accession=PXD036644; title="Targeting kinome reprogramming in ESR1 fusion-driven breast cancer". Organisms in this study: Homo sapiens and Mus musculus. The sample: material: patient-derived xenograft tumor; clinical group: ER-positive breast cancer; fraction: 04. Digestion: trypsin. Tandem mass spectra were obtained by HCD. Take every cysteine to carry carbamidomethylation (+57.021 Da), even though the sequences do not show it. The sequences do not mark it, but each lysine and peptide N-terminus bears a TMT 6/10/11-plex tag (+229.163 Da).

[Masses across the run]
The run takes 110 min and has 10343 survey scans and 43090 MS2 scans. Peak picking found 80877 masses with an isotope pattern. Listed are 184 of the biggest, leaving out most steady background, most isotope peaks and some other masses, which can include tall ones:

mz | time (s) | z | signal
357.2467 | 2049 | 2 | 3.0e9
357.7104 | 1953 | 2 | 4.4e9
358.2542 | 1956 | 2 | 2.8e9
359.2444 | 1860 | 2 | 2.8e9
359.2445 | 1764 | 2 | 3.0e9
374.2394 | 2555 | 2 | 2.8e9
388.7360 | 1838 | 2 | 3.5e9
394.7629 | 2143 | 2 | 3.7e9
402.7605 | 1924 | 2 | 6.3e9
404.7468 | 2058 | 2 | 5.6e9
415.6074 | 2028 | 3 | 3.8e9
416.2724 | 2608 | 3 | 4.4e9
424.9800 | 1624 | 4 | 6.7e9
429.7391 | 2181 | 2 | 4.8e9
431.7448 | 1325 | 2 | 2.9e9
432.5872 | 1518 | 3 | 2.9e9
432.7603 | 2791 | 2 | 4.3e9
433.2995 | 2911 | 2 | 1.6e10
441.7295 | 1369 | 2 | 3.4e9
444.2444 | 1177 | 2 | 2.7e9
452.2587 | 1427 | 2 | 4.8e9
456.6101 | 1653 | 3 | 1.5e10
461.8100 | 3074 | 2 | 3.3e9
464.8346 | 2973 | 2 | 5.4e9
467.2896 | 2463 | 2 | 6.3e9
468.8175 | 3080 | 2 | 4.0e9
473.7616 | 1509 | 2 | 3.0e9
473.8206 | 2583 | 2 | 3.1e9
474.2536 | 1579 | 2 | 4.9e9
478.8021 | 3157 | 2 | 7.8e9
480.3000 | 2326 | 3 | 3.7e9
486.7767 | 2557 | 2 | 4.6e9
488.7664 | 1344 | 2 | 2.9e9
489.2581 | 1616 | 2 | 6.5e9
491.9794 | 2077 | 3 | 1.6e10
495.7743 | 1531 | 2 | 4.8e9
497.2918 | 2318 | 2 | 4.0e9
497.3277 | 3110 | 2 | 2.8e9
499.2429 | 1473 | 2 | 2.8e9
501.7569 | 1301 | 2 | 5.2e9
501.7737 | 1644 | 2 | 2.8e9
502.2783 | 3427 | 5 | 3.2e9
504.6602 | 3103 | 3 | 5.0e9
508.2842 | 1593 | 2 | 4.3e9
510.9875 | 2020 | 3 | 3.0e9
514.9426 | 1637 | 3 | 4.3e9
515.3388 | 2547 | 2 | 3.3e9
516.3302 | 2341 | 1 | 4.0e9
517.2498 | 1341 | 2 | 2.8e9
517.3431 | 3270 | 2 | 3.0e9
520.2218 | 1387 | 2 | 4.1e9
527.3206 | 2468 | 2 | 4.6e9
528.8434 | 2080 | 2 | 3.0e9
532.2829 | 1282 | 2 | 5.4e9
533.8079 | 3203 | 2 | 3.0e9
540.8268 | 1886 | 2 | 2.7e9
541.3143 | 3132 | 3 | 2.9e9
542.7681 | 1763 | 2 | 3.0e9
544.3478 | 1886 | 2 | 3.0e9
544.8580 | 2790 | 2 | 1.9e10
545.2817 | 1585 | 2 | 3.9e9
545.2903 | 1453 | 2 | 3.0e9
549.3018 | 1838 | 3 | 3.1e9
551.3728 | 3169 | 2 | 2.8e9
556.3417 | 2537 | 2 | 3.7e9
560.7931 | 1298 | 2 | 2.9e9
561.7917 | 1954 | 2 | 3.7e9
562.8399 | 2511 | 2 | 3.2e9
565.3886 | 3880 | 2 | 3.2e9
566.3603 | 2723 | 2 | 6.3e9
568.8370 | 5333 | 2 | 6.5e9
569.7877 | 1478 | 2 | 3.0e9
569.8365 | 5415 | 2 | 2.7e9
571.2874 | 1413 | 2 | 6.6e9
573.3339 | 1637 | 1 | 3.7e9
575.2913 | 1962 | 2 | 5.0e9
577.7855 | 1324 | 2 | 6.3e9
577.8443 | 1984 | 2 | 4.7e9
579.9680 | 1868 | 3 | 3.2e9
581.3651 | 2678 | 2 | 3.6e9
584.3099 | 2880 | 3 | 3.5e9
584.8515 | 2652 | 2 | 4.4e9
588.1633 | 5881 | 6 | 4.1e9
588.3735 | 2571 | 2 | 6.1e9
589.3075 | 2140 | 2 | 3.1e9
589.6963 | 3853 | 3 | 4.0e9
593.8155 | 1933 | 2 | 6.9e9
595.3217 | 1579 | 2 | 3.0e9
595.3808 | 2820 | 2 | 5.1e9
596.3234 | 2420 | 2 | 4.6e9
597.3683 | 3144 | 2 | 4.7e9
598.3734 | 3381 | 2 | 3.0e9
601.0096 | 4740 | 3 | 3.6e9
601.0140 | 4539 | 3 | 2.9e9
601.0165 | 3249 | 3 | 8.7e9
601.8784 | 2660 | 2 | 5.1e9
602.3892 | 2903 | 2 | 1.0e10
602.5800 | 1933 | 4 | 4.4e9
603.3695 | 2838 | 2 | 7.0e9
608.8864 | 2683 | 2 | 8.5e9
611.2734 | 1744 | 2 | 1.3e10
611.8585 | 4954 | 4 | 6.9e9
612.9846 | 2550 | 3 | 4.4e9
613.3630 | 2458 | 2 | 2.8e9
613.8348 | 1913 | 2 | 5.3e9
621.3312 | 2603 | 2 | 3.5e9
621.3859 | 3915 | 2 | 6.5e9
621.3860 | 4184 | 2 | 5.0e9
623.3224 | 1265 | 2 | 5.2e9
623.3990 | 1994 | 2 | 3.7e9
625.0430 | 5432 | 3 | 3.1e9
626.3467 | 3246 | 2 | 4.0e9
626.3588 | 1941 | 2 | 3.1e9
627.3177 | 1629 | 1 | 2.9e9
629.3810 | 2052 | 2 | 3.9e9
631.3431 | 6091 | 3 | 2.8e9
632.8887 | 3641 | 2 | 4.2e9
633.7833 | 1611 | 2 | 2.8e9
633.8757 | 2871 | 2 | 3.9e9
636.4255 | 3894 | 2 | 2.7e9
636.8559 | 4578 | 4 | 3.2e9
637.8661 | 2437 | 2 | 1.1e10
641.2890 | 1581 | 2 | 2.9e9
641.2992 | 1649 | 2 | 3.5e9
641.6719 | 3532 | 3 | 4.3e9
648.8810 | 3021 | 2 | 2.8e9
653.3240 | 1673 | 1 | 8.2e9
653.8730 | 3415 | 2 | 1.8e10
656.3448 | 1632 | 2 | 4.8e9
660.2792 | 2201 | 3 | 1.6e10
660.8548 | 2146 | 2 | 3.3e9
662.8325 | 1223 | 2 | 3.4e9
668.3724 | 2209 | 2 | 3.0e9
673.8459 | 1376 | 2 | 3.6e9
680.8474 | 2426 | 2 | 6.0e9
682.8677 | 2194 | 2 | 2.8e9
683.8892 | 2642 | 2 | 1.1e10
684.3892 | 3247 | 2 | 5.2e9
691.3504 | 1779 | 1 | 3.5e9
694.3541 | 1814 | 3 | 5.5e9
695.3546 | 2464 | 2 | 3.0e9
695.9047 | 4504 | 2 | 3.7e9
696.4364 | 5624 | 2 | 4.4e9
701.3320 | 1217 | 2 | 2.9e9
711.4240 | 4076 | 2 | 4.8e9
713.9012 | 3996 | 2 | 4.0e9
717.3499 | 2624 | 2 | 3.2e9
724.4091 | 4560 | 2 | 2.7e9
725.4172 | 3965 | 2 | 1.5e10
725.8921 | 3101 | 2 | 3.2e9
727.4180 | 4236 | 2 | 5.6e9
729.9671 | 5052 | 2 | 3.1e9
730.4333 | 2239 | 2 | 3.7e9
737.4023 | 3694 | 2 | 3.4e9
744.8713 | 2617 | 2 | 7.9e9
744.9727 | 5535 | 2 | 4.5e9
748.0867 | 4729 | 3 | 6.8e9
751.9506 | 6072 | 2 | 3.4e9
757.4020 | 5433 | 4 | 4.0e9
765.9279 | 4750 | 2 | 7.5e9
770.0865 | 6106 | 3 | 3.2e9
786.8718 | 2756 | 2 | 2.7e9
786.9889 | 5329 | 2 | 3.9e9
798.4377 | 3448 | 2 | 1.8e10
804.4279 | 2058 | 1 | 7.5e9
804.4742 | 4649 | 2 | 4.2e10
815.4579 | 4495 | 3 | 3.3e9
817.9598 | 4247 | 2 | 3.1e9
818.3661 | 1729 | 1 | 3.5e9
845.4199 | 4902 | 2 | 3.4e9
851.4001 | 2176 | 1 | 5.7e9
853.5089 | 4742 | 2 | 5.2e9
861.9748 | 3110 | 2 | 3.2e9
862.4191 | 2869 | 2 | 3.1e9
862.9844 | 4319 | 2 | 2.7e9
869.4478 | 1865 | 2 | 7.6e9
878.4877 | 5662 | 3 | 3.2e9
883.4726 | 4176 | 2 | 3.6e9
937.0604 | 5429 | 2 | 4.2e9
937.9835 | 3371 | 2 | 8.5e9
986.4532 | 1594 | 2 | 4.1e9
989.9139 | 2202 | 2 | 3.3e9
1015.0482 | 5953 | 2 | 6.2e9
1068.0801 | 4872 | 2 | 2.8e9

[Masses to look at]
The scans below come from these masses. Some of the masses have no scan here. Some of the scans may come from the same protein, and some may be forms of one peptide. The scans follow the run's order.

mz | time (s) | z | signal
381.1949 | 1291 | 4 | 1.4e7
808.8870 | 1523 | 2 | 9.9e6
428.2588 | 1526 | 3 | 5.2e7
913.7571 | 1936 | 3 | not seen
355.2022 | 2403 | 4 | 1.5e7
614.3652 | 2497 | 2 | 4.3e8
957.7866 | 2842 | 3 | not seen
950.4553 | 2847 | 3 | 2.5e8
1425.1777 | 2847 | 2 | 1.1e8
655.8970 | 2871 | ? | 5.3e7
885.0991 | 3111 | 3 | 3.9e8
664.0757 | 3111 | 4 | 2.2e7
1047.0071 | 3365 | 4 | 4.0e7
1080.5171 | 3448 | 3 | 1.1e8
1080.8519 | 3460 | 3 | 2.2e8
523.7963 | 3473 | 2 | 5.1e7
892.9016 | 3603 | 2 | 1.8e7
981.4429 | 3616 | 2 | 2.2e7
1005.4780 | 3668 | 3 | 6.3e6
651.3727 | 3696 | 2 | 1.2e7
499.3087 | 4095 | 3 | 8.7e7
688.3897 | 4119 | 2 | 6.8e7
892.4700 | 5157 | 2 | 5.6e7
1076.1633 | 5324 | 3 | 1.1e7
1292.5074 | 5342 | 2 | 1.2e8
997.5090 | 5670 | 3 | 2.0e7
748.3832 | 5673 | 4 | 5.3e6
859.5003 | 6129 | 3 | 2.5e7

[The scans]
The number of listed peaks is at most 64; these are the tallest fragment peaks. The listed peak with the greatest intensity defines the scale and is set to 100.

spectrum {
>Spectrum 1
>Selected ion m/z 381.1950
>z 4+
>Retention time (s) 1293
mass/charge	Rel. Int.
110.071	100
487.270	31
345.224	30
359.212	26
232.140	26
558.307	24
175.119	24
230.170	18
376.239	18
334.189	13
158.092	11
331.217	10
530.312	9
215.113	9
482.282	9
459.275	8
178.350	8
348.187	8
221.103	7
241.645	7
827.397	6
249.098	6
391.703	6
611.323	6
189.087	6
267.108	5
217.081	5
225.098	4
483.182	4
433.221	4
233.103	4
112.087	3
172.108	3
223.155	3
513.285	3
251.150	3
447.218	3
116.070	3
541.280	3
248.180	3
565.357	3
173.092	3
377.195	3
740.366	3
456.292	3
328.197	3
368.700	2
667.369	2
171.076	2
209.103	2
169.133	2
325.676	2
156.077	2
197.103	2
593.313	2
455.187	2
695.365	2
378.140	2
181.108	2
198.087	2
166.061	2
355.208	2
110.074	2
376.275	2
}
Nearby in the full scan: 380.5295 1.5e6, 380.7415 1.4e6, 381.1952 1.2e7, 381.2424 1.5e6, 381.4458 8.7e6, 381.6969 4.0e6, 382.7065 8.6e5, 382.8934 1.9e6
Annotation: {"110.071": "immonium H", "112.087": "immonium R-NH3", "158.092": "y1-NH3", "175.119": "y1", "181.108": "internal AH-CO", "189.087": "internal SE-CO", "197.103": "internal HS-CO", "209.103": "internal AH", "215.113": "y2-NH3", "217.081": "internal SE", "223.155": "internal HL-CO", "225.098": "internal HS", "230.170": "whole tag", "232.140": "y2", "241.645": "y4++", "249.098": "internal EH-H2O", "251.150": "internal HL", "267.108": "internal EH", "328.197": "y3-NH3", "331.217": "a1", "345.224": "y3", "348.187": "b4++", "359.212": "b1", "391.703": "b5++", "447.218": "b6-H2O++", "459.275": "a2", "482.282": "y4", "483.182": "internal HSEE", "487.270": "b2", "530.312": "a3", "541.280": "b3-NH3", "558.307": "b3", "593.313": "y5-H2O", "611.323": "y5", "667.369": "a4", "695.365": "b4", "740.366": "y6", "827.397": "y7"}
What it could be: {"EQAHSEEHLGR": 0.99}

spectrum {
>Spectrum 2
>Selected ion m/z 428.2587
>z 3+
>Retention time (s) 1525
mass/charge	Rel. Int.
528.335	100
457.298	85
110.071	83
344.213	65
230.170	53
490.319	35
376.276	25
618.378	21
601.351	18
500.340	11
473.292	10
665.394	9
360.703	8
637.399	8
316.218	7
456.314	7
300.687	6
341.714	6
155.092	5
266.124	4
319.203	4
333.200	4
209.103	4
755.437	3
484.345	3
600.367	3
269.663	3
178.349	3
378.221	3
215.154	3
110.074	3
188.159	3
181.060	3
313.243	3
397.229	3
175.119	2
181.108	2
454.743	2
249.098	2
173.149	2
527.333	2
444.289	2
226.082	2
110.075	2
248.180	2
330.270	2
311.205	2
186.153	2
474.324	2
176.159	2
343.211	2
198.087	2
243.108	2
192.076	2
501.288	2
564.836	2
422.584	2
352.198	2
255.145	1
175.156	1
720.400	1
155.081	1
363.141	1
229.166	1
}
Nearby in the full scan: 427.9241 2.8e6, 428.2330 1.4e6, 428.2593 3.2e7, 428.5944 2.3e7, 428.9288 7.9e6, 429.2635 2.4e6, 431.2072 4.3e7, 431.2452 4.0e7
Annotation: {"110.071": "immonium H", "181.108": "internal AH-CO", "209.103": "internal AH", "230.170": "whole tag", "243.108": "internal QN", "266.124": "internal HQ", "316.218": "a1", "333.200": "b4++", "344.213": "b1", "376.276": "y1", "378.221": "y4++", "397.229": "b5++", "422.584": "prec-NH3+++", "457.298": "b2", "473.292": "y2-NH3", "490.319": "y2", "500.340": "a3", "528.335": "b3", "600.367": "y3-H2O", "601.351": "y3-NH3", "618.378": "y3", "637.399": "a4", "665.394": "b4", "755.437": "y4"}
What it could be: {"NIAHQNK": 0.99}

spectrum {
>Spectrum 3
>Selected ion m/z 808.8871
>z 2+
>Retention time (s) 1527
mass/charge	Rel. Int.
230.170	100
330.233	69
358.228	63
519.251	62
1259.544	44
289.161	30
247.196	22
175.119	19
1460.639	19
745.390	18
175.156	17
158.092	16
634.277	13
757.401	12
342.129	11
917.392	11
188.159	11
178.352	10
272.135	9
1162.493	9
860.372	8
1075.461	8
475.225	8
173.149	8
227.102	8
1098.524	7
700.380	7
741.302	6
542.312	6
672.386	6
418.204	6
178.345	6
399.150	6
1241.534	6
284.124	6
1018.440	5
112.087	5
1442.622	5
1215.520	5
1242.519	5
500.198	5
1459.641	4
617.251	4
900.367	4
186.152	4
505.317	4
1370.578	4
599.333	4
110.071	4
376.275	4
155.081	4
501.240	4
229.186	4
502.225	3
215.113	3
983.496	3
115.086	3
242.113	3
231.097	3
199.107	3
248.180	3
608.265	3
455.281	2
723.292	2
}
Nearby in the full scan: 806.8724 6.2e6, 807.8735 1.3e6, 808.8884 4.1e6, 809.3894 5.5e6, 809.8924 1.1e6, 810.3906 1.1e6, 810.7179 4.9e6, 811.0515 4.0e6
Annotation: {"112.087": "immonium R-NH3", "155.081": "internal GP", "158.092": "y1-NH3", "175.119": "y1", "199.107": "internal PE-CO", "215.113": "y2-NH3", "227.102": "internal PE", "230.170": "whole tag", "231.097": "internal TE", "242.113": "internal PSG", "272.135": "y3-NH3", "284.124": "internal GPE", "289.161": "y3", "330.233": "a1", "342.129": "internal PED", "358.228": "b1", "399.150": "internal GPED", "418.204": "y4", "455.281": "b2", "501.240": "y5-H2O", "502.225": "y5-NH3", "519.251": "y5", "542.312": "b3", "599.333": "b4", "617.251": "y6-NH3", "634.277": "y6", "672.386": "a5", "700.380": "b5", "757.401": "b6", "860.372": "y8", "900.367": "y9-NH3", "917.392": "y9", "983.496": "b8", "1018.440": "y10", "1075.461": "y11", "1098.524": "b9", "1162.493": "y12", "1241.534": "y13-H2O", "1242.519": "y13-NH3", "1259.544": "y13"}
What it could be: {"QPSGTGPEDTEGGR": 0.99}

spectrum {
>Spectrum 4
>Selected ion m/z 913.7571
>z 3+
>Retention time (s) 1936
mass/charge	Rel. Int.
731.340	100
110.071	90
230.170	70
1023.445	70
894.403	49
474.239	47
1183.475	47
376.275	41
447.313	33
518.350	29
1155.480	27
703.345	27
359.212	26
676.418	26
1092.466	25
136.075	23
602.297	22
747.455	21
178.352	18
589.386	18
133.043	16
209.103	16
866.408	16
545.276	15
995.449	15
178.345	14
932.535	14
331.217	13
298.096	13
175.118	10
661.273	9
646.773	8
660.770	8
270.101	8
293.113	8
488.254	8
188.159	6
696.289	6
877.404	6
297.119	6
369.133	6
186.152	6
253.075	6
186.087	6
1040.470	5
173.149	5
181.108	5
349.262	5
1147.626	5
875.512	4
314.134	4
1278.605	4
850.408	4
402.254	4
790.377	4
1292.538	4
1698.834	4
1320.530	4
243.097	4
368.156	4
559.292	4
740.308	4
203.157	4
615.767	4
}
Annotation: {"110.071": "immonium H", "133.043": "immonium C(cam)", "136.075": "immonium Y", "181.108": "internal HA-CO", "186.087": "internal QG", "209.103": "internal HA", "230.170": "whole tag", "270.101": "internal CH-CO", "293.113": "internal EY", "298.096": "internal CH", "331.217": "a1", "359.212": "b1", "369.133": "internal CHA", "376.275": "y1", "447.313": "y2", "474.239": "b2", "518.350": "y3", "545.276": "b3", "589.386": "y4", "602.297": "b4", "660.770": "b9++", "661.273": "b9++ iso1", "676.418": "y5", "696.289": "b10++", "703.345": "a5", "731.340": "b5", "747.455": "y6", "850.408": "y15-NH3++", "866.408": "a6", "875.512": "y7", "894.403": "b6", "932.535": "y8", "995.449": "a7", "1023.445": "b7", "1147.626": "y10", "1155.480": "a8", "1183.475": "b8", "1292.538": "a9", "1320.530": "b9"}
What it could be: {"EDAGEYECHASNSQGQASAAAK": 0.99}

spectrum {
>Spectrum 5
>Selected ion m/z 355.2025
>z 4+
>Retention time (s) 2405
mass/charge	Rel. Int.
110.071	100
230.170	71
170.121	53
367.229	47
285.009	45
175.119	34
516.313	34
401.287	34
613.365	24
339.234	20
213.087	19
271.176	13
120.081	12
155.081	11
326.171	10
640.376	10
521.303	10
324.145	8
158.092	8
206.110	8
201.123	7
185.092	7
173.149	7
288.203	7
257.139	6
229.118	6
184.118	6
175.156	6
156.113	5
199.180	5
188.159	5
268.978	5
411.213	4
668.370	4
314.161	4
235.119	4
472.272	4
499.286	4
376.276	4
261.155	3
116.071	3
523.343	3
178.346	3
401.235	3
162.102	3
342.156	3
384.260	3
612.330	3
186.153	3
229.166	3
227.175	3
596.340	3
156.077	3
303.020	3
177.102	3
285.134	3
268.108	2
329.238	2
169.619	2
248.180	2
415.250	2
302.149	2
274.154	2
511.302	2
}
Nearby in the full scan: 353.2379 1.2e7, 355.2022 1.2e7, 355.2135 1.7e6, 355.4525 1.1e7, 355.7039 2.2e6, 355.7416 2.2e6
Annotation: {"110.071": "immonium H", "120.081": "immonium F", "155.081": "internal PG", "158.092": "y1-NH3", "175.119": "y1", "184.118": "b1++", "185.092": "internal PD-CO", "199.180": "internal LL-CO", "201.123": "internal DL-CO", "213.087": "internal PD", "227.175": "internal LL", "229.118": "internal DL", "230.170": "whole tag", "235.119": "internal HP", "257.139": "internal FH-CO", "261.155": "b3++", "271.176": "y2-NH3", "285.134": "internal FH", "288.203": "y2", "302.149": "internal PGF", "326.171": "internal PDL", "339.234": "a1", "342.156": "internal GFH", "367.229": "b1", "384.260": "y3-NH3", "401.287": "y3", "499.286": "y4-NH3", "516.313": "y4", "521.303": "b3", "596.340": "y5-NH3", "613.365": "y5", "640.376": "a4", "668.370": "b4"}
What it could be: {"HPGFHPDLLR": 0.99}

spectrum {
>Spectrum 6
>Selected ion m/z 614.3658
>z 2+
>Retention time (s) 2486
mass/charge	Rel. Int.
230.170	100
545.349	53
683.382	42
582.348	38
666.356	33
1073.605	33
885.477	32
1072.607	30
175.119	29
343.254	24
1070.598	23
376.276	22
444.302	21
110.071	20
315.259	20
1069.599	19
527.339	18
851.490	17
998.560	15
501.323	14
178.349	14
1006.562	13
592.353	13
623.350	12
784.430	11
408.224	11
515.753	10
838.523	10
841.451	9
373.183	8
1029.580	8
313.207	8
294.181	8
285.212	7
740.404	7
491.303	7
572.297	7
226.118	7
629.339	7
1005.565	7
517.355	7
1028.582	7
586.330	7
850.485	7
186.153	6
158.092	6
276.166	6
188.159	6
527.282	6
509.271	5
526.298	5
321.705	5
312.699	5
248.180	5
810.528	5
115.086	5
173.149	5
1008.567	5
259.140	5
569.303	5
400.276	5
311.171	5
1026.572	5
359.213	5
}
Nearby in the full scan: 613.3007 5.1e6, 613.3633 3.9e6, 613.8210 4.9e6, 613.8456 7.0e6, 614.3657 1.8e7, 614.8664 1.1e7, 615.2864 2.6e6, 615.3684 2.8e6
Annotation: {"158.092": "y1-NH3", "175.119": "y1", "230.170": "whole tag", "259.140": "y2-NH3", "276.166": "y2", "294.181": "internal PPV", "311.171": "internal PVN", "315.259": "a1", "343.254": "b1", "373.183": "y3-NH3", "408.224": "internal PPVN", "444.302": "b2", "509.271": "internal PPVNT", "517.355": "a3", "527.339": "b3-H2O", "545.349": "b3", "569.303": "y5-NH3", "586.330": "y5", "666.356": "y6-NH3", "683.382": "y6", "784.430": "y7", "810.528": "a6", "838.523": "b6", "885.477": "y8"}
What it could be: {"LTTPPVNTR": 0.99}

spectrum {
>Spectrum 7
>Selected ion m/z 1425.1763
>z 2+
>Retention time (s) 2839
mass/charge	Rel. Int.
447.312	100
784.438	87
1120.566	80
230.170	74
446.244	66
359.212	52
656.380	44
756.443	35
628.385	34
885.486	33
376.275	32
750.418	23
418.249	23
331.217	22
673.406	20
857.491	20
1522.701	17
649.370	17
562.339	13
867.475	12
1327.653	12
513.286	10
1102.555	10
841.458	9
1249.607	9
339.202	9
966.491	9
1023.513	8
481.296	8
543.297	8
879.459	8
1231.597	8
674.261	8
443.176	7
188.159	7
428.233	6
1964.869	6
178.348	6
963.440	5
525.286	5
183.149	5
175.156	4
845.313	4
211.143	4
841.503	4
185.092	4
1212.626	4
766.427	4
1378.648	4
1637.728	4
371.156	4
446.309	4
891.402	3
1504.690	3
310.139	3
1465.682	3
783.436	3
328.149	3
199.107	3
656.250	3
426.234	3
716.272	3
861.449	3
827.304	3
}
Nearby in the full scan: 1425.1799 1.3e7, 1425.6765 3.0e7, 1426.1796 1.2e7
Annotation: {"183.149": "internal PL-CO", "185.092": "internal SP", "199.107": "internal TP", "211.143": "internal PL", "230.170": "whole tag", "310.139": "internal PTE-H2O", "328.149": "internal PTE", "331.217": "a1", "339.202": "internal PLQ", "359.212": "b1", "371.156": "internal EPGS", "376.275": "y1", "418.249": "a2", "426.234": "internal SPLQ", "428.233": "b2-H2O", "443.176": "internal PTED", "446.244": "b2", "447.312": "y2", "525.286": "b3-H2O", "543.297": "b3", "562.339": "y3", "628.385": "a4", "649.370": "y4", "656.380": "b4", "750.418": "y5", "756.443": "a5", "766.427": "b5-H2O", "784.438": "b5", "857.491": "a6", "861.449": "y6-H2O", "867.475": "b6-H2O", "879.459": "y6", "885.486": "b6", "966.491": "y7", "1023.513": "y8", "1102.555": "y9-H2O", "1120.566": "y9", "1212.626": "b9", "1231.597": "y10-H2O", "1249.607": "y10", "1327.653": "b10", "1378.648": "y11", "1465.682": "y12", "1504.690": "y13-H2O", "1522.701": "y13", "1637.728": "y14", "1964.869": "y17"}
What it could be: {"ESPLQTPTEDGSEEPGSETSDAK": 0.99}

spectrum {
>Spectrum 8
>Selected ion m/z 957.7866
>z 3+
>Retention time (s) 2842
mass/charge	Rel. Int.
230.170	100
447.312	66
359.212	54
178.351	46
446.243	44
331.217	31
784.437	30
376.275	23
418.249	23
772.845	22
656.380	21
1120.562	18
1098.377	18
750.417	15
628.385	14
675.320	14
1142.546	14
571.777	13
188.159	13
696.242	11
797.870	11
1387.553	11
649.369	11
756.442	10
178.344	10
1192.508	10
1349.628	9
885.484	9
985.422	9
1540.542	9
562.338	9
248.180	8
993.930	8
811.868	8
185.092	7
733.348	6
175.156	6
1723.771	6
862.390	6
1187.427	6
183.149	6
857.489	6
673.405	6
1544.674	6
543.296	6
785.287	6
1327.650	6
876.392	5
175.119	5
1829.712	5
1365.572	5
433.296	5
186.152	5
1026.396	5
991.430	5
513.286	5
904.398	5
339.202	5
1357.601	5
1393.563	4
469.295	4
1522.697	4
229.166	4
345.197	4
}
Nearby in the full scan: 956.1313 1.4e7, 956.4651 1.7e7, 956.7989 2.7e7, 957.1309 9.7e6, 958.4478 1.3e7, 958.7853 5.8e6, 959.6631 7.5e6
Relative to scan 7, the neutral mass is about 22.00 Da heavier. Shared peaks include that scan's b6, y1, y2, y3, y4, y5, y9 and y13. Moved by the same mass: scan 7's b10 to 1349.628.
Annotation: {"185.092": "internal SP", "230.170": "whole tag", "331.217": "a1", "339.202": "internal PLQ", "359.212": "b1", "376.275": "y1", "418.249": "a2", "446.243": "b2", "447.312": "y2", "543.296": "b3", "562.338": "y3", "628.385": "a4", "649.369": "y4", "656.380": "b4", "733.348": "y12++", "750.417": "y5", "756.442": "a5", "784.437": "b5", "857.489": "a6", "885.484": "b6", "985.422": "y17-NH3++", "993.930": "y17++", "1120.562": "y9", "1349.628": "b10", "1522.697": "y13"}
What it could be: {"ESPLQTPTEDGSEEPGSETSDAK with a sodium ion in place of a proton (+21.982 Da) (unlocalised)": 0.90}

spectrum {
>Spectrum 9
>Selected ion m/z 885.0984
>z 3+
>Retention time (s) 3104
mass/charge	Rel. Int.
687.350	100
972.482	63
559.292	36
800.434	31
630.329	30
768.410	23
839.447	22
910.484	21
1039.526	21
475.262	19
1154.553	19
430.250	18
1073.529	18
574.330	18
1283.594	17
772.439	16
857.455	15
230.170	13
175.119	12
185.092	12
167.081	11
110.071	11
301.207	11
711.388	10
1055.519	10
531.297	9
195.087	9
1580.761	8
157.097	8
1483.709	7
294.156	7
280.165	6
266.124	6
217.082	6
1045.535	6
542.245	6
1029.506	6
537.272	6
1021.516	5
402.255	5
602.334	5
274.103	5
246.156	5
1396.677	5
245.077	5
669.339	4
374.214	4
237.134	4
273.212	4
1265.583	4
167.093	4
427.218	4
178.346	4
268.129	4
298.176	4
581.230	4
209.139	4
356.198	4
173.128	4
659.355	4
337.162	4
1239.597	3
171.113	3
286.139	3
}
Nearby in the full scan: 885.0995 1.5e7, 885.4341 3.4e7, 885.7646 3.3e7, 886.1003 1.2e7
Annotation: {"110.071": "immonium H", "157.097": "internal PS-CO", "167.081": "internal PS-H2O", "167.093": "internal GH-CO", "171.113": "internal GI", "175.119": "y1", "185.092": "internal PS", "195.087": "internal GH", "209.139": "internal HV-CO", "217.082": "internal DT", "230.170": "whole tag", "237.134": "internal HV", "245.077": "internal ED", "246.156": "y2", "266.124": "internal AGH", "273.212": "a1", "274.103": "internal GDT", "280.165": "internal PSL-H2O", "286.139": "internal IGD", "294.156": "internal GHV", "298.176": "internal PSL", "301.207": "b1", "337.162": "internal AAGH", "356.198": "y6++", "374.214": "y3", "402.255": "a2", "427.218": "internal PSLE", "430.250": "b2", "475.262": "y4", "531.297": "a3", "542.245": "internal PSLED", "559.292": "b3", "574.330": "y5", "602.334": "a4", "630.329": "b4", "659.355": "a5", "669.339": "b5-H2O", "687.350": "b5", "711.388": "y6", "768.410": "y7", "772.439": "a6", "800.434": "b6", "839.447": "y8", "857.455": "b7", "910.484": "y9", "972.482": "b8", "1021.516": "y10-H2O", "1039.526": "y10", "1045.535": "a9", "1055.519": "b9-H2O", "1073.529": "b9", "1154.553": "y11", "1239.597": "b11-H2O", "1265.583": "y12-H2O", "1283.594": "y12", "1396.677": "y13", "1483.709": "y14", "1580.761": "y15"}
What it could be: {"AEEAGIGDTPSLEDEAAGHVTQAR": 0.99}

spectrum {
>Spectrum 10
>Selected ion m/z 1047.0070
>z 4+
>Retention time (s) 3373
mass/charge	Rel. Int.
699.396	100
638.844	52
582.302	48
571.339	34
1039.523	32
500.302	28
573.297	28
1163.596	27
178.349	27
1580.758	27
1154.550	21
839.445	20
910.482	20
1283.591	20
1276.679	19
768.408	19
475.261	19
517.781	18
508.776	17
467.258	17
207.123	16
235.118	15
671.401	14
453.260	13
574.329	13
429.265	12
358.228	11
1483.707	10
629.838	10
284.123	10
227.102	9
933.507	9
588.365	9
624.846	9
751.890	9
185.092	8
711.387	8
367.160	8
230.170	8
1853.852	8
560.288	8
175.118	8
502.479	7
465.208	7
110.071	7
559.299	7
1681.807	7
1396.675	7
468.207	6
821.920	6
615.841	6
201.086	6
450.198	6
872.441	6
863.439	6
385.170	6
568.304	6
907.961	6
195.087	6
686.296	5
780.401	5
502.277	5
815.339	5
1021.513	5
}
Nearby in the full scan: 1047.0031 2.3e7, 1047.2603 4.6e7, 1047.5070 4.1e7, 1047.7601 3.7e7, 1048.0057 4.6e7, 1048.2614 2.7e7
Relative to scan 9, the neutral mass is about 1531.73 Da heavier. Recurring here: that scan's y8, y9, y10, y11, y12, y13, y14 and y15.
Annotation: {"110.071": "immonium H", "175.118": "y1", "185.092": "internal PS", "195.087": "internal GH", "201.086": "internal AE", "207.123": "internal PH-CO", "227.102": "internal PE", "230.170": "whole tag", "235.118": "internal PH", "284.123": "internal PEG", "358.228": "b1", "385.170": "internal PEGT", "429.265": "b2", "465.208": "internal PHTE", "467.258": "b7++", "475.261": "y4", "500.302": "b3", "508.776": "b8-H2O++", "517.781": "b8++", "571.339": "b4", "573.297": "b9-H2O++", "574.329": "y5", "582.302": "b9++", "629.838": "b10-H2O++", "638.844": "b10++", "671.401": "a5", "699.396": "b5", "711.387": "y6", "751.890": "b12++", "768.408": "y7", "780.401": "b13++", "821.920": "b14-H2O++", "839.445": "y8", "872.441": "b15-H2O++", "907.961": "b16-H2O++", "910.482": "y9", "933.507": "b7", "1021.513": "y10-H2O", "1039.523": "y10", "1154.550": "y11", "1163.596": "b9", "1276.679": "b10", "1283.591": "y12", "1396.675": "y13", "1483.707": "y14", "1580.758": "y15", "1681.807": "y16", "1853.852": "y18"}
What it could be: {"QAAAQPHTEIPEGTTAEEAGIGDTPSLEDEAAGHVTQAR": 0.99}

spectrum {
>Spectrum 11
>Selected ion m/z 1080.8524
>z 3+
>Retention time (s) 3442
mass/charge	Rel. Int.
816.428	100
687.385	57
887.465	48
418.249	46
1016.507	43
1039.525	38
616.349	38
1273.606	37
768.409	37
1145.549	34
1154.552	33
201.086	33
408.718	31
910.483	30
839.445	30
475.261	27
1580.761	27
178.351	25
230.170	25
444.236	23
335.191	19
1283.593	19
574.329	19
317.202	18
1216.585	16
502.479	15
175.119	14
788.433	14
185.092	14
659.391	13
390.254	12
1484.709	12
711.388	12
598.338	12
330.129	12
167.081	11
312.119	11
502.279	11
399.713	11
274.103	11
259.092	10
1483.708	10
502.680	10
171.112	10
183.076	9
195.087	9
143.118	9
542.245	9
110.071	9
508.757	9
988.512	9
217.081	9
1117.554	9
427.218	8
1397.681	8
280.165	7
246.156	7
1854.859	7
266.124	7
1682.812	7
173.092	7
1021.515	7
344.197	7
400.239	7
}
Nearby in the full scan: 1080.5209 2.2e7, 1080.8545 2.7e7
Annotation: {"110.071": "immonium H", "143.118": "internal GI-CO", "167.081": "internal PS-H2O", "171.112": "internal GI", "173.092": "internal TA", "175.119": "y1", "183.076": "internal AE-H2O", "185.092": "internal PS", "195.087": "internal GH", "201.086": "internal AE", "217.081": "internal DT", "230.170": "whole tag", "246.156": "y2", "259.092": "internal EE", "266.124": "internal AGH", "274.103": "internal GDT", "312.119": "internal EAE-H2O", "317.202": "b1", "330.129": "internal EAE", "390.254": "a2", "400.239": "b2-H2O", "418.249": "b2", "427.218": "internal PSLE", "475.261": "y4", "542.245": "internal PSLED", "574.329": "y5", "598.338": "b4-H2O", "616.349": "b4", "659.391": "a5", "687.385": "b5", "711.388": "y6", "768.409": "y7", "788.433": "a6", "816.428": "b6", "839.445": "y8", "887.465": "b7", "910.483": "y9", "988.512": "a8", "1016.507": "b8", "1021.515": "y10-H2O", "1039.525": "y10", "1117.554": "a9", "1145.549": "b9", "1154.552": "y11", "1216.585": "b10", "1273.606": "b11", "1283.593": "y12", "1483.708": "y14", "1484.709": "y14 iso1", "1580.761": "y15"}
What it could be: {"STPTAEAEEAGIGDTPSLEDEAAGHVTQAR isolated at M+1": 0.99}

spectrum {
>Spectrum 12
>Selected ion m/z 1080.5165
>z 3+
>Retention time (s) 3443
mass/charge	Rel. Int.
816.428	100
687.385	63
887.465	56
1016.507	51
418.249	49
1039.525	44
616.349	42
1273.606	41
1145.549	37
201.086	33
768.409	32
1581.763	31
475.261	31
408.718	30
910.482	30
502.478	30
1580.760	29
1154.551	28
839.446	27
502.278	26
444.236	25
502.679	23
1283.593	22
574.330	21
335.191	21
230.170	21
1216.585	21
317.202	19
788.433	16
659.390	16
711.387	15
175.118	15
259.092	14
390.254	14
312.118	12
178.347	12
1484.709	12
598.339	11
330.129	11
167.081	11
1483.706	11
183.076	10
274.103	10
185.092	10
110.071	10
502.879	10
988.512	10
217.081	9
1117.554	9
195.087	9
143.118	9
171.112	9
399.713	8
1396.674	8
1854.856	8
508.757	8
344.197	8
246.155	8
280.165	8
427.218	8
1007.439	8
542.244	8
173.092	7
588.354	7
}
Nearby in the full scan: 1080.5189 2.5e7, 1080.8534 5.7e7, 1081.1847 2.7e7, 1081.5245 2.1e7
Compared with scan 9, this peptide measures about 586.25 Da heavier. The peaks in common include that scan's y8, y9, y10, y11, y12, y13, y14 and y15. Moved by the same mass: scan 9's b1 to 887.465 (b7 here), b2 to 1016.507 (b8 here), b3 to 1145.549 (b9 here), b4 to 1216.585 (b10 here), b5 to 1273.606 (b11 here).
Annotation: {"110.071": "immonium H", "143.118": "internal GI-CO", "167.081": "internal PS-H2O", "171.112": "internal GI", "173.092": "internal TA", "175.118": "y1", "183.076": "internal AE-H2O", "185.092": "internal PS", "195.087": "internal GH", "201.086": "internal AE", "217.081": "internal DT", "230.170": "whole tag", "246.155": "y2", "259.092": "internal EE", "274.103": "internal GDT", "312.118": "internal EAE-H2O", "317.202": "b1", "330.129": "internal EAE", "390.254": "a2", "418.249": "b2", "427.218": "internal PSLE", "475.261": "y4", "542.244": "internal PSLED", "574.330": "y5", "588.354": "a4", "598.339": "b4-H2O", "616.349": "b4", "659.390": "a5", "687.385": "b5", "711.387": "y6", "768.409": "y7", "788.433": "a6", "816.428": "b6", "839.446": "y8", "887.465": "b7", "910.482": "y9", "988.512": "a8", "1016.507": "b8", "1039.525": "y10", "1117.554": "a9", "1145.549": "b9", "1154.551": "y11", "1216.585": "b10", "1273.606": "b11", "1283.593": "y12", "1396.674": "y13", "1483.706": "y14", "1484.709": "y14 iso1", "1580.760": "y15", "1581.763": "y15 iso1"}
What it could be: {"STPTAEAEEAGIGDTPSLEDEAAGHVTQAR": 0.99}

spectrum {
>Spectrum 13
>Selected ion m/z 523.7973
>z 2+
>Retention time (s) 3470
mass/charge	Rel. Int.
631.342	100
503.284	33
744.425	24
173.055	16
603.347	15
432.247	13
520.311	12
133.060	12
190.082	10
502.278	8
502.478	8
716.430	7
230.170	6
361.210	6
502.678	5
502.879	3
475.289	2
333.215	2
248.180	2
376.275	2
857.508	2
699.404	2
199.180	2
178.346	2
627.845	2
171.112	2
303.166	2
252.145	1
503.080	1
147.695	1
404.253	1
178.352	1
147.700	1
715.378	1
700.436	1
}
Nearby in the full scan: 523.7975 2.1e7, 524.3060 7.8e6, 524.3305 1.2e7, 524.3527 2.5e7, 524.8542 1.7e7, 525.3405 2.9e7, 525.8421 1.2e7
Annotation: {"133.060": "y1", "171.112": "internal IG", "173.055": "y2-NH3", "190.082": "y2", "230.170": "whole tag", "303.166": "y3", "333.215": "a1", "361.210": "b1", "404.253": "a2", "432.247": "b2", "475.289": "a3", "503.284": "b3", "603.347": "a4", "631.342": "b4", "716.430": "a5", "744.425": "b5", "857.508": "b6"}
What it could be: {"MAAQIIGN": 0.99}

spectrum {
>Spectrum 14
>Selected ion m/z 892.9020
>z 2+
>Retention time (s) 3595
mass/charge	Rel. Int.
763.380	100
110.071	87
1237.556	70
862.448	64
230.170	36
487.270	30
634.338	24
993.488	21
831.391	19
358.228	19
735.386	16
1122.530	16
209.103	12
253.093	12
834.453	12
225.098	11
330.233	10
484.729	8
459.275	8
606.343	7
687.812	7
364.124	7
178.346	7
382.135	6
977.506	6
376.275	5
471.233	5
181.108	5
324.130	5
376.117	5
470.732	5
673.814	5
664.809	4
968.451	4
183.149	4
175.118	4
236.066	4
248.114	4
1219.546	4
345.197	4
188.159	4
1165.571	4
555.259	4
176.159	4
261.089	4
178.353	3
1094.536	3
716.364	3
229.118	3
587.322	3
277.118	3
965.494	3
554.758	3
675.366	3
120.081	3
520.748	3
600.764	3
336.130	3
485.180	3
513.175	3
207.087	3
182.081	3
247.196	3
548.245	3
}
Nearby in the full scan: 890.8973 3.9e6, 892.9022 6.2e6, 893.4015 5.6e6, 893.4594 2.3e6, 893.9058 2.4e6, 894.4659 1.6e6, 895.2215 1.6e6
Annotation: {"110.071": "immonium H", "120.081": "immonium F", "181.108": "internal HA-CO", "182.081": "y1", "209.103": "internal HA", "225.098": "internal DH-CO", "229.118": "internal EV", "230.170": "whole tag", "253.093": "internal DH", "261.089": "internal ME", "277.118": "internal EF", "324.130": "internal DHA", "330.233": "a1", "358.228": "b1", "364.124": "internal EDH-H2O", "376.117": "internal MED", "382.135": "internal EDH", "459.275": "a2", "487.270": "b2", "513.175": "internal MEDH", "548.245": "y5", "606.343": "a3", "634.338": "b3", "687.812": "b9++", "735.386": "a4", "763.380": "b4", "834.453": "a5", "862.448": "b5", "965.494": "a6", "993.488": "b6", "1094.536": "a7", "1122.530": "b7", "1219.546": "b8-H2O", "1237.556": "b8"}
What it could be: {"QEFEVMEDHAGTY": 0.99}

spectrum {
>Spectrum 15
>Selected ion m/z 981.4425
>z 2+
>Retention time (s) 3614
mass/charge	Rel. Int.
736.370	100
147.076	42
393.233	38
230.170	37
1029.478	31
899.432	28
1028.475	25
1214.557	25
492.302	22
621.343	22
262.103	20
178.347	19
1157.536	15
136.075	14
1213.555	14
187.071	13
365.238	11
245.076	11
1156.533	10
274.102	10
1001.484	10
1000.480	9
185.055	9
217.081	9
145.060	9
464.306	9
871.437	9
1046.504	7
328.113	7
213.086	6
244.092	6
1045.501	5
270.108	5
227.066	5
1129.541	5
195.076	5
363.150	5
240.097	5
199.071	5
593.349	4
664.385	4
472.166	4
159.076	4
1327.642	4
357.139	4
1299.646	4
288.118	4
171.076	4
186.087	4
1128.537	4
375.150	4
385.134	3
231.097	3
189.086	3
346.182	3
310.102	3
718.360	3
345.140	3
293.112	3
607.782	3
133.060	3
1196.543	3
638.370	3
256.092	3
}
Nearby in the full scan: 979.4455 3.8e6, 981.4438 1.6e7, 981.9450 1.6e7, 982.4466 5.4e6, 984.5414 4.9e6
Annotation: {"136.075": "immonium Y", "145.060": "internal SG", "147.076": "y1", "159.076": "internal GE-CO", "186.087": "internal QG", "187.071": "internal GE", "189.086": "internal TD-CO", "199.071": "internal TD-H2O", "213.086": "internal ET-H2O", "217.081": "internal TD", "230.170": "whole tag", "231.097": "internal ET", "244.092": "y2-H2O", "245.076": "y2-NH3", "256.092": "internal SGE-H2O", "262.103": "y2", "270.108": "internal GET-H2O", "274.102": "internal SGE", "288.118": "internal GET", "293.112": "internal YE", "345.140": "y3-H2O", "363.150": "y3", "365.238": "a1", "375.150": "internal SGET", "393.233": "b1", "464.306": "a2", "492.302": "b2", "593.349": "a3", "621.343": "b3", "718.360": "b4-H2O", "736.370": "b4", "871.437": "a5", "899.432": "b5", "1000.480": "a6", "1001.484": "a6 iso1", "1028.475": "b6", "1029.478": "b6 iso1", "1128.537": "a7", "1156.533": "b7", "1213.555": "b8"}
What it could be: {"YVEDYEQGLSGETDQ": 0.99}

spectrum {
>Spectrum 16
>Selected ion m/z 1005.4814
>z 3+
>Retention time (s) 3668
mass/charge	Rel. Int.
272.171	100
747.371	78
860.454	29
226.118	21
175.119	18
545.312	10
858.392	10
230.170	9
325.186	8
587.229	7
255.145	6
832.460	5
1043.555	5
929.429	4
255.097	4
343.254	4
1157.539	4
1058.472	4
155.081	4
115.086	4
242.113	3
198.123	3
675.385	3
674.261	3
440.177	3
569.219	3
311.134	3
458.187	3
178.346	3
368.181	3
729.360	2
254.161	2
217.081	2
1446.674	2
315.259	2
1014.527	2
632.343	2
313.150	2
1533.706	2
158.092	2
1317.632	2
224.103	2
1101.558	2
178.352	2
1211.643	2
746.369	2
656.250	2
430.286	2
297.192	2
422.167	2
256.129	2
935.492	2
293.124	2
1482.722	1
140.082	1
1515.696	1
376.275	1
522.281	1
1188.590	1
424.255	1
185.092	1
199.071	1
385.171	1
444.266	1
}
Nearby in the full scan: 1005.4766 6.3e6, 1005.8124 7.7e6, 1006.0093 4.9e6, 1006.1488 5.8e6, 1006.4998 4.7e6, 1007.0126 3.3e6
Annotation: {"155.081": "internal PG", "158.092": "y1-NH3", "175.119": "y1", "185.092": "internal SP", "198.123": "internal PQ-CO", "199.071": "internal SE-H2O", "217.081": "internal SE", "224.103": "internal PGS-H2O", "226.118": "internal PQ", "230.170": "whole tag", "242.113": "internal PGS", "254.161": "y2-H2O", "255.145": "y2-NH3", "256.129": "internal PGT", "272.171": "y2", "313.150": "internal SPQ", "315.259": "a1", "325.186": "internal PQV", "343.254": "b1", "385.171": "internal PGTE", "424.255": "internal PQVV", "430.286": "b2", "458.187": "internal PGSSE", "545.312": "b3", "587.229": "internal PGSSEE", "632.343": "b4", "729.360": "b5-H2O", "747.371": "b5", "832.460": "a6", "858.392": "y8", "860.454": "b6", "929.429": "y9", "1014.527": "b8", "1058.472": "y10", "1101.558": "b9", "1157.539": "y11", "1188.590": "b10", "1317.632": "b11", "1446.674": "b12", "1515.696": "b13-H2O", "1533.706": "b13"}
What it could be: {"LSDSDIPGSSEESPQVVEAPGTESDPR": 0.99}

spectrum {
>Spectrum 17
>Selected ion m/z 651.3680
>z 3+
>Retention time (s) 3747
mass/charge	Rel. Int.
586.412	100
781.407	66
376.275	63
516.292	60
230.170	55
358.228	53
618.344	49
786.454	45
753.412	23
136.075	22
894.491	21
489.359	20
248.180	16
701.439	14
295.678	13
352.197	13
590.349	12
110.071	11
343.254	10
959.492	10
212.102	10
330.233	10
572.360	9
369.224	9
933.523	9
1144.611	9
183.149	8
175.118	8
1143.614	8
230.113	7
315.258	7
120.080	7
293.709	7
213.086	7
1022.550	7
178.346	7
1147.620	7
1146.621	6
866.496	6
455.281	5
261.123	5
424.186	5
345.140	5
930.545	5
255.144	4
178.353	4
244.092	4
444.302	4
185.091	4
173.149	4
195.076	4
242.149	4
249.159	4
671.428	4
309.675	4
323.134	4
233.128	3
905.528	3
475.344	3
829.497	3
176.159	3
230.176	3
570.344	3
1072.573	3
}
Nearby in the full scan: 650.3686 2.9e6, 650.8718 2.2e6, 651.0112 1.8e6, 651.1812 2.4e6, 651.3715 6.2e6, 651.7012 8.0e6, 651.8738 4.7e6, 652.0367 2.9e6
Annotation: {"136.075": "immonium Y", "185.091": "internal DP-CO", "212.102": "internal QT-H2O", "213.086": "internal DP", "230.113": "internal QT", "230.170": "whole tag", "233.128": "internal PY-CO", "242.149": "internal LQ", "244.092": "internal QD", "261.123": "internal PY", "293.709": "y3++", "330.233": "a1", "345.140": "internal TQD", "358.228": "b1", "376.275": "y1", "424.186": "internal PYY", "455.281": "b2", "489.359": "y2", "586.412": "y3", "590.349": "a3", "618.344": "b3", "701.439": "y4", "753.412": "a4", "781.407": "b4", "829.497": "y5", "866.496": "a5", "894.491": "b5", "930.545": "y6", "1022.550": "b6"}
What it could be: {"QPYYLQTQDPIK": 0.99}
Likely interfering peptide: ITQVDFPPR (2+, m/z 651.37): y1 175.118, y3 369.224, b2 444.302, y4 516.292, b3 572.360, b4 671.428, b5 786.454, b6 933.523, y8 959.492

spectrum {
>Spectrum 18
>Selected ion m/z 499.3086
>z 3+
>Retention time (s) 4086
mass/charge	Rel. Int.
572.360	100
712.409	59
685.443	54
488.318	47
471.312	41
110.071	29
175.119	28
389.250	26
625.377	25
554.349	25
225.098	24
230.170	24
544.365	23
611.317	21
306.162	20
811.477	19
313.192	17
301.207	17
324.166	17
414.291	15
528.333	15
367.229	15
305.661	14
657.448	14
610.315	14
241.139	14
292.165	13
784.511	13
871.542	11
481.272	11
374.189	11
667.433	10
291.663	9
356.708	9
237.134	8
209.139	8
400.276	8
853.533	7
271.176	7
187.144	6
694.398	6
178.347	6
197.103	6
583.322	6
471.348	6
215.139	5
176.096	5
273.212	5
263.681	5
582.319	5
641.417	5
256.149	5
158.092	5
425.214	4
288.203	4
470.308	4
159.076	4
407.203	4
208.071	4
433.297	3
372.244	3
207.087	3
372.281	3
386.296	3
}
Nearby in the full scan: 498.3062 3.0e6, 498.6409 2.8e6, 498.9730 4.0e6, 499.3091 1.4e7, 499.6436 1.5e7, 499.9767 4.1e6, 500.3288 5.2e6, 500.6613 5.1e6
Annotation: {"110.071": "immonium H", "158.092": "y1-NH3", "159.076": "internal GT", "175.119": "y1", "187.144": "internal TL-CO", "197.103": "internal SH-CO", "207.087": "internal SH-H2O", "209.139": "internal HV-CO", "215.139": "internal TL", "225.098": "internal SH", "230.170": "whole tag", "237.134": "internal HV", "271.176": "y2-NH3", "273.212": "a1", "288.203": "y2", "301.207": "b1", "313.192": "y5++", "324.166": "internal VSH", "356.708": "y6++", "386.296": "a2", "389.250": "y3", "414.291": "b2", "425.214": "internal SHVT", "470.308": "y4-H2O", "471.312": "b3", "488.318": "y4", "544.365": "a4", "572.360": "b4", "625.377": "y5", "657.448": "a5", "667.433": "b5-H2O", "685.443": "b5", "694.398": "y6-H2O", "712.409": "y6", "784.511": "b6", "811.477": "y7", "853.533": "b7-H2O", "871.542": "b7"}
What it could be: {"ALGTLVSHVTLR": 0.99}

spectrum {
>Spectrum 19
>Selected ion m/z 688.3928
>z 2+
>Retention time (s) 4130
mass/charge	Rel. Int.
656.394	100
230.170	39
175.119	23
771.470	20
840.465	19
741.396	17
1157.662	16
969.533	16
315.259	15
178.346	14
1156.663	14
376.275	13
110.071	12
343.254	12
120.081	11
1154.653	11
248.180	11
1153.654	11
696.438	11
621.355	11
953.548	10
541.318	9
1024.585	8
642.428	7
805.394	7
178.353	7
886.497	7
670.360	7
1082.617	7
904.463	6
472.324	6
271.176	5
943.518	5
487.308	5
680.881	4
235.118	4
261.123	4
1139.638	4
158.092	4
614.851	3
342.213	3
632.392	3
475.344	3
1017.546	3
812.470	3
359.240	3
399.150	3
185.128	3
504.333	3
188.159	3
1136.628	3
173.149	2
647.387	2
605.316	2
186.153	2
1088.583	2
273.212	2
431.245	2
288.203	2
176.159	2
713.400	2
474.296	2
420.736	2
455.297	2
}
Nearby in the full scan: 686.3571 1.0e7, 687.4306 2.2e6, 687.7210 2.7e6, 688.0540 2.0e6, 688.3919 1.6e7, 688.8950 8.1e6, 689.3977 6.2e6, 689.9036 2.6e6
Annotation: {"158.092": "y1-NH3", "175.119": "y1", "230.170": "whole tag", "271.176": "y2-NH3", "288.203": "y2", "315.259": "a1", "342.213": "y3-NH3", "343.254": "b1", "359.240": "y3", "455.297": "y4-NH3", "472.324": "y4", "541.318": "b3-CH4SO", "605.316": "b3", "642.428": "y6", "656.394": "prec-CH4SO++", "670.360": "b4-CH4SO", "741.396": "b5-CH4SO", "771.470": "y7", "805.394": "b5", "840.465": "b6-CH4SO", "886.497": "y8", "904.463": "b6", "953.548": "b7-CH4SO", "969.533": "y9-CH4SO", "1017.546": "b7", "1024.585": "b8-CH4SO", "1088.583": "b8"}
What it could be: {"LM[Oxidation]DEAVLALR": 0.99}

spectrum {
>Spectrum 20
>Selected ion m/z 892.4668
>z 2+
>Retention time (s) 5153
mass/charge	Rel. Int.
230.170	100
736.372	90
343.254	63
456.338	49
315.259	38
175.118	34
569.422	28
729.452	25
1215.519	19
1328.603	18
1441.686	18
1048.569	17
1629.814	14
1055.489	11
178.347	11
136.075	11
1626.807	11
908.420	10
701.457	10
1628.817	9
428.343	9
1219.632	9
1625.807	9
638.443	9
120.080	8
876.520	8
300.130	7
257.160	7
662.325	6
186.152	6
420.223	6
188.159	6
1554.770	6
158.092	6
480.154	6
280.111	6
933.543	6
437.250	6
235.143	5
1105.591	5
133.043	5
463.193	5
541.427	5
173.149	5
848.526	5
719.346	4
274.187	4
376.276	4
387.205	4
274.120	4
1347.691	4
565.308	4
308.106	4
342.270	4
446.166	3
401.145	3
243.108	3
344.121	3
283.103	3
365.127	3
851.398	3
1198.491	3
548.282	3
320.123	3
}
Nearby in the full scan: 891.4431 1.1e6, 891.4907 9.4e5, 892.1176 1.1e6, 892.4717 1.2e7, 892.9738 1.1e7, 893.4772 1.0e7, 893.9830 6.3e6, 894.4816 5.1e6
Annotation: {"120.080": "immonium F", "133.043": "immonium C(cam)", "136.075": "immonium Y", "158.092": "y1-NH3", "175.118": "y1", "230.170": "whole tag", "243.108": "internal NQ", "257.160": "y2-NH3", "274.120": "internal LC", "274.187": "y2", "280.111": "internal CF-CO", "300.130": "internal GNQ", "308.106": "internal CF", "315.259": "a1", "320.123": "internal FGD", "343.254": "b1", "344.121": "internal GDGN", "365.127": "internal CFG", "387.205": "internal LLC", "420.223": "y3-NH3", "428.343": "a2", "437.250": "y3", "456.338": "b2", "463.193": "internal GNQY", "480.154": "internal CFGD", "541.427": "a3", "548.282": "y4-NH3", "565.308": "y4", "569.422": "b3", "662.325": "y5-NH3", "701.457": "a4", "719.346": "y6-NH3", "729.452": "b4", "736.372": "y6", "848.526": "a5", "851.398": "y7", "876.520": "b5", "908.420": "y8", "933.543": "b6", "1048.569": "b7", "1055.489": "y9", "1105.591": "b8", "1198.491": "y10-NH3", "1215.519": "y10", "1219.632": "b9", "1328.603": "y11", "1347.691": "b10", "1441.686": "y12"}
What it could be: {"LLLCFGDGNQYVR": 0.99}

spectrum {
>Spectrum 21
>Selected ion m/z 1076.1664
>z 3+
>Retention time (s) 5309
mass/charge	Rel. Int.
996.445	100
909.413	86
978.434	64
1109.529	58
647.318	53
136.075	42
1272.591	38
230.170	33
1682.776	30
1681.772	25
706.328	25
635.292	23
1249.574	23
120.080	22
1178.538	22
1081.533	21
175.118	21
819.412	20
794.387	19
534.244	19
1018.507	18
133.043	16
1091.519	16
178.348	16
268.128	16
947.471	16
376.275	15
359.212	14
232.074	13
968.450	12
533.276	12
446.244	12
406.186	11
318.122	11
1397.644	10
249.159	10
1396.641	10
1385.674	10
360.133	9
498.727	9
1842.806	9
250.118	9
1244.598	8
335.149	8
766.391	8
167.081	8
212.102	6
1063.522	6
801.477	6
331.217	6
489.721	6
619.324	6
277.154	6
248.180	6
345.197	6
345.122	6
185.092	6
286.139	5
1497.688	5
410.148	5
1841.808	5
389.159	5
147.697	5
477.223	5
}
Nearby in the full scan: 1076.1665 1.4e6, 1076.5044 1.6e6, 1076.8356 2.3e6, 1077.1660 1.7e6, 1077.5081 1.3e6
Annotation: {"120.080": "immonium F", "133.043": "immonium C(cam)", "136.075": "immonium Y", "167.081": "internal PS-H2O", "175.118": "y1", "185.092": "internal PS", "230.170": "whole tag", "232.074": "internal AC", "249.159": "internal IY-CO", "268.128": "internal PST-H2O", "277.154": "internal IY", "286.139": "internal PST", "318.122": "y2-NH3", "331.217": "a1", "335.149": "y2", "345.122": "internal CPS", "359.212": "b1", "360.133": "internal CAQ", "389.159": "y3-NH3", "406.186": "y3", "446.244": "b2", "477.223": "y4", "533.276": "b3", "534.244": "y5", "619.324": "a4", "635.292": "y6", "647.318": "b4", "706.328": "y7", "766.391": "a5", "794.387": "b5", "819.412": "y8", "909.413": "b6", "947.471": "y9", "968.450": "a7", "978.434": "b7-H2O", "996.445": "b7", "1018.507": "y10", "1081.533": "a8", "1091.519": "b8-H2O", "1109.529": "b8", "1178.538": "y11", "1244.598": "a9", "1249.574": "y12", "1272.591": "b9", "1385.674": "b10", "1396.641": "y13", "1397.644": "y13 iso1", "1497.688": "y14", "1681.772": "y16", "1682.776": "y16 iso1", "1841.808": "y17", "1842.806": "y17 iso1"}
What it could be: {"ESSNFDSIYICPSTFACAQLATGAACR": 0.99}

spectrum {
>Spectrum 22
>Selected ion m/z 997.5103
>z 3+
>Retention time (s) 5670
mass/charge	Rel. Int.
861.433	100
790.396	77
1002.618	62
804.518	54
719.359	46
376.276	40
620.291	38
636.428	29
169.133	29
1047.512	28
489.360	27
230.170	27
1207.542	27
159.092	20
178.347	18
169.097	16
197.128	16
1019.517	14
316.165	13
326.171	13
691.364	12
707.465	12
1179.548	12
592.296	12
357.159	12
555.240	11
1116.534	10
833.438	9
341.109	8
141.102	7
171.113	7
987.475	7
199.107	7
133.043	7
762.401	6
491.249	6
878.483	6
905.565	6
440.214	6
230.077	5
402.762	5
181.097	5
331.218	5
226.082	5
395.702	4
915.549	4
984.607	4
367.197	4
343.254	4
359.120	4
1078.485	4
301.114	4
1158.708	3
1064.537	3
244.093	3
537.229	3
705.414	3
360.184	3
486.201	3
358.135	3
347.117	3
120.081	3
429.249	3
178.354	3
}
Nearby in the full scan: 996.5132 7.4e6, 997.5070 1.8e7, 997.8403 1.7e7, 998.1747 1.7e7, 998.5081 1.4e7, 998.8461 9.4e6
Annotation: {"120.081": "immonium F", "133.043": "immonium C(cam)", "141.102": "internal PA-CO", "159.092": "immonium W", "169.097": "internal PA", "169.133": "internal PV-CO", "171.113": "internal VA", "181.097": "internal PT-H2O", "197.128": "internal PV", "199.107": "internal PT", "226.082": "internal EN-H2O", "230.077": "internal ND", "230.170": "whole tag", "244.093": "internal EN", "301.114": "internal NDA", "316.165": "internal PAF", "326.171": "internal PVE", "331.218": "b1", "341.109": "internal END-H2O", "347.117": "internal WC", "357.159": "internal CPV", "358.135": "internal NDAG", "359.120": "internal END", "367.197": "internal PTPA", "376.276": "y1", "402.762": "y5++", "429.249": "internal PAFL", "440.214": "internal PVEN", "486.201": "internal CPVE", "489.360": "y2", "491.249": "b2", "555.240": "internal PVEND", "592.296": "a3", "620.291": "b3", "636.428": "y3", "691.364": "a4", "707.465": "y4", "719.359": "b4", "762.401": "a5", "790.396": "b5", "804.518": "y5", "833.438": "a6", "861.433": "b6", "905.565": "y6", "984.607": "y7-H2O", "1002.618": "y7", "1019.517": "a7", "1047.512": "b7", "1158.708": "y9", "1179.548": "a8", "1207.542": "b8"}
What it could be: {"TCEVAAWCPVENDAGVPTPAFLK": 0.99}

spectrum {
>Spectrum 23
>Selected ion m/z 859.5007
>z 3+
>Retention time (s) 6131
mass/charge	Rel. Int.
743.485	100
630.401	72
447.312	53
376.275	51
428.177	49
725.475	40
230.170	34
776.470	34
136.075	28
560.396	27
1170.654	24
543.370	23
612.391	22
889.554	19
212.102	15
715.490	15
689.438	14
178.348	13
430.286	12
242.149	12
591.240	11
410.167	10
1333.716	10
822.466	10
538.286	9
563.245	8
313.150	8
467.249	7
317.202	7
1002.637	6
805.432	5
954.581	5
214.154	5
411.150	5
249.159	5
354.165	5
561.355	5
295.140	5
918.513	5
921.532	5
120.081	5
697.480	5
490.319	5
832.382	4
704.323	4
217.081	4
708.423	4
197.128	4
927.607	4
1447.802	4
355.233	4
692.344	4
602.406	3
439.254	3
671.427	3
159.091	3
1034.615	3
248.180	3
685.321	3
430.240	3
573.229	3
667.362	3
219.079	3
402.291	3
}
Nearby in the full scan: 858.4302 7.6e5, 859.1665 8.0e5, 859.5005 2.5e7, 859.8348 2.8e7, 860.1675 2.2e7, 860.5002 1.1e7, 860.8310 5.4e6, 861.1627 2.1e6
Annotation: {"136.075": "immonium Y", "212.102": "internal PN", "214.154": "internal IQ-CO", "217.081": "internal TD", "230.170": "whole tag", "242.149": "internal IQ", "295.140": "internal PNT-H2O", "313.150": "internal PNT", "317.202": "b1", "355.233": "internal IQL", "376.275": "y1", "402.291": "a2", "428.177": "internal PNTD", "430.286": "b2", "447.312": "y2", "543.370": "b3", "560.396": "y3", "591.240": "internal PNTDY", "602.406": "a4", "612.391": "b4-H2O", "630.401": "b4", "671.427": "y4-H2O", "689.438": "y4", "704.323": "internal PNTDYI", "715.490": "a5", "725.475": "b5-H2O", "743.485": "b5", "776.470": "y5", "889.554": "y6", "954.581": "b7", "1002.637": "y7", "1170.654": "b9", "1333.716": "b10"}
What it could be: {"SLLSIPNTDYIQLLSEIAK": 0.99}

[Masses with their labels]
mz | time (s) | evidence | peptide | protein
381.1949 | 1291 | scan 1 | EQAHSEEHLGR | MAPT
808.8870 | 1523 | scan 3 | QPSGTGPEDTEGGR | MAPT
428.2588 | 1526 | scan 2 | NIAHQNK | HDAC6
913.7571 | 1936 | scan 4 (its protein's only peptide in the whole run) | EDAGEYECHASNSQGQASAAAK | Igfbp7 (rests on one peptide)
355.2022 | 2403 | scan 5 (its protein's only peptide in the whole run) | HPGFHPDLLR | KLF16 (rests on one peptide)
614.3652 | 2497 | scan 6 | LTTPPVNTR | GCN1
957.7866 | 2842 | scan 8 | ESPLQTPTEDGSEEPGSETSDAK and a sodium ion in place of a proton (+21.982 Da), position not fixed by the fragments | MAPT
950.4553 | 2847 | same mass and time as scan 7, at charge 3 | ESPLQTPTEDGSEEPGSETSDAK | MAPT
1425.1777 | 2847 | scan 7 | ESPLQTPTEDGSEEPGSETSDAK | MAPT
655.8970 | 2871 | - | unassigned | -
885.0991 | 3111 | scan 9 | AEEAGIGDTPSLEDEAAGHVTQAR | a variant or close relative of MAPT
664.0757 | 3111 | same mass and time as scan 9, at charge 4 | AEEAGIGDTPSLEDEAAGHVTQAR | a variant or close relative of MAPT
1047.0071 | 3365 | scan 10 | QAAAQPHTEIPEGTTAEEAGIGDTPSLEDEAAGHVTQAR | a variant or close relative of MAPT
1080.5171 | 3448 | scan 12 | STPTAEAEEAGIGDTPSLEDEAAGHVTQAR | a variant or close relative of MAPT
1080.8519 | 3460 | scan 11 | STPTAEAEEAGIGDTPSLEDEAAGHVTQAR isolated at M+1 | a variant or close relative of MAPT
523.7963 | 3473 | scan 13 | MAAQIIGN | GCN1
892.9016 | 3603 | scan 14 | QEFEVMEDHAGTY | MAPT
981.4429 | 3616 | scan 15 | YVEDYEQGLSGETDQ | P2rx4
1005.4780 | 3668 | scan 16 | LSDSDIPGSSEESPQVVEAPGTESDPR | ARHGEF18
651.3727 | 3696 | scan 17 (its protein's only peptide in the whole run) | QPYYLQTQDPIK | SMG7 (rests on one peptide)
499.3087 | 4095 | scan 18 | ALGTLVSHVTLR | GCN1
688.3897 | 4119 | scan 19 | LM[Oxidation]DEAVLALR | GCN1
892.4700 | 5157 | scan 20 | LLLCFGDGNQYVR | GCN1
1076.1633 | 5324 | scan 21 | ESSNFDSIYICPSTFACAQLATGAACR | HDAC6
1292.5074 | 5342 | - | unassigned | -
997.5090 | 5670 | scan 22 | TCEVAAWCPVENDAGVPTPAFLK | P2rx4
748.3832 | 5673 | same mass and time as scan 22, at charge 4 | TCEVAAWCPVENDAGVPTPAFLK | P2rx4
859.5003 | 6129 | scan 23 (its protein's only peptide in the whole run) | SLLSIPNTDYIQLLSEIAK | PRKRA (rests on one peptide)

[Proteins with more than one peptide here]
- Scans 1, 3, 7, 8, 9, 10, 11, 12 and 14: 7 peptides of Microtubule-associated protein tau (MAPT, P10636, Homo sapiens) or of its close relatives.
- Scans 2 and 21: 2 peptides of Protein deacetylase HDAC6 (HDAC6, Q9UBN7, Homo sapiens). These scans cover residues 562-588 and 1200-1206 of its 1215 residues.
- Scans 6, 13, 18, 19 and 20: 5 peptides of Stalled ribosome sensor GCN1 (GCN1, Q92616, Homo sapiens). These scans cover residues 314-323, 915-926, 1464-1476, 1634-1641 and 2084-2092 of its 2671 residues.
- Scans 15 and 22: 2 peptides of P2X purinoceptor (P2rx4, Q9Z257, Mus musculus). These scans cover residues 158-180 and 374-388 of its 388 residues.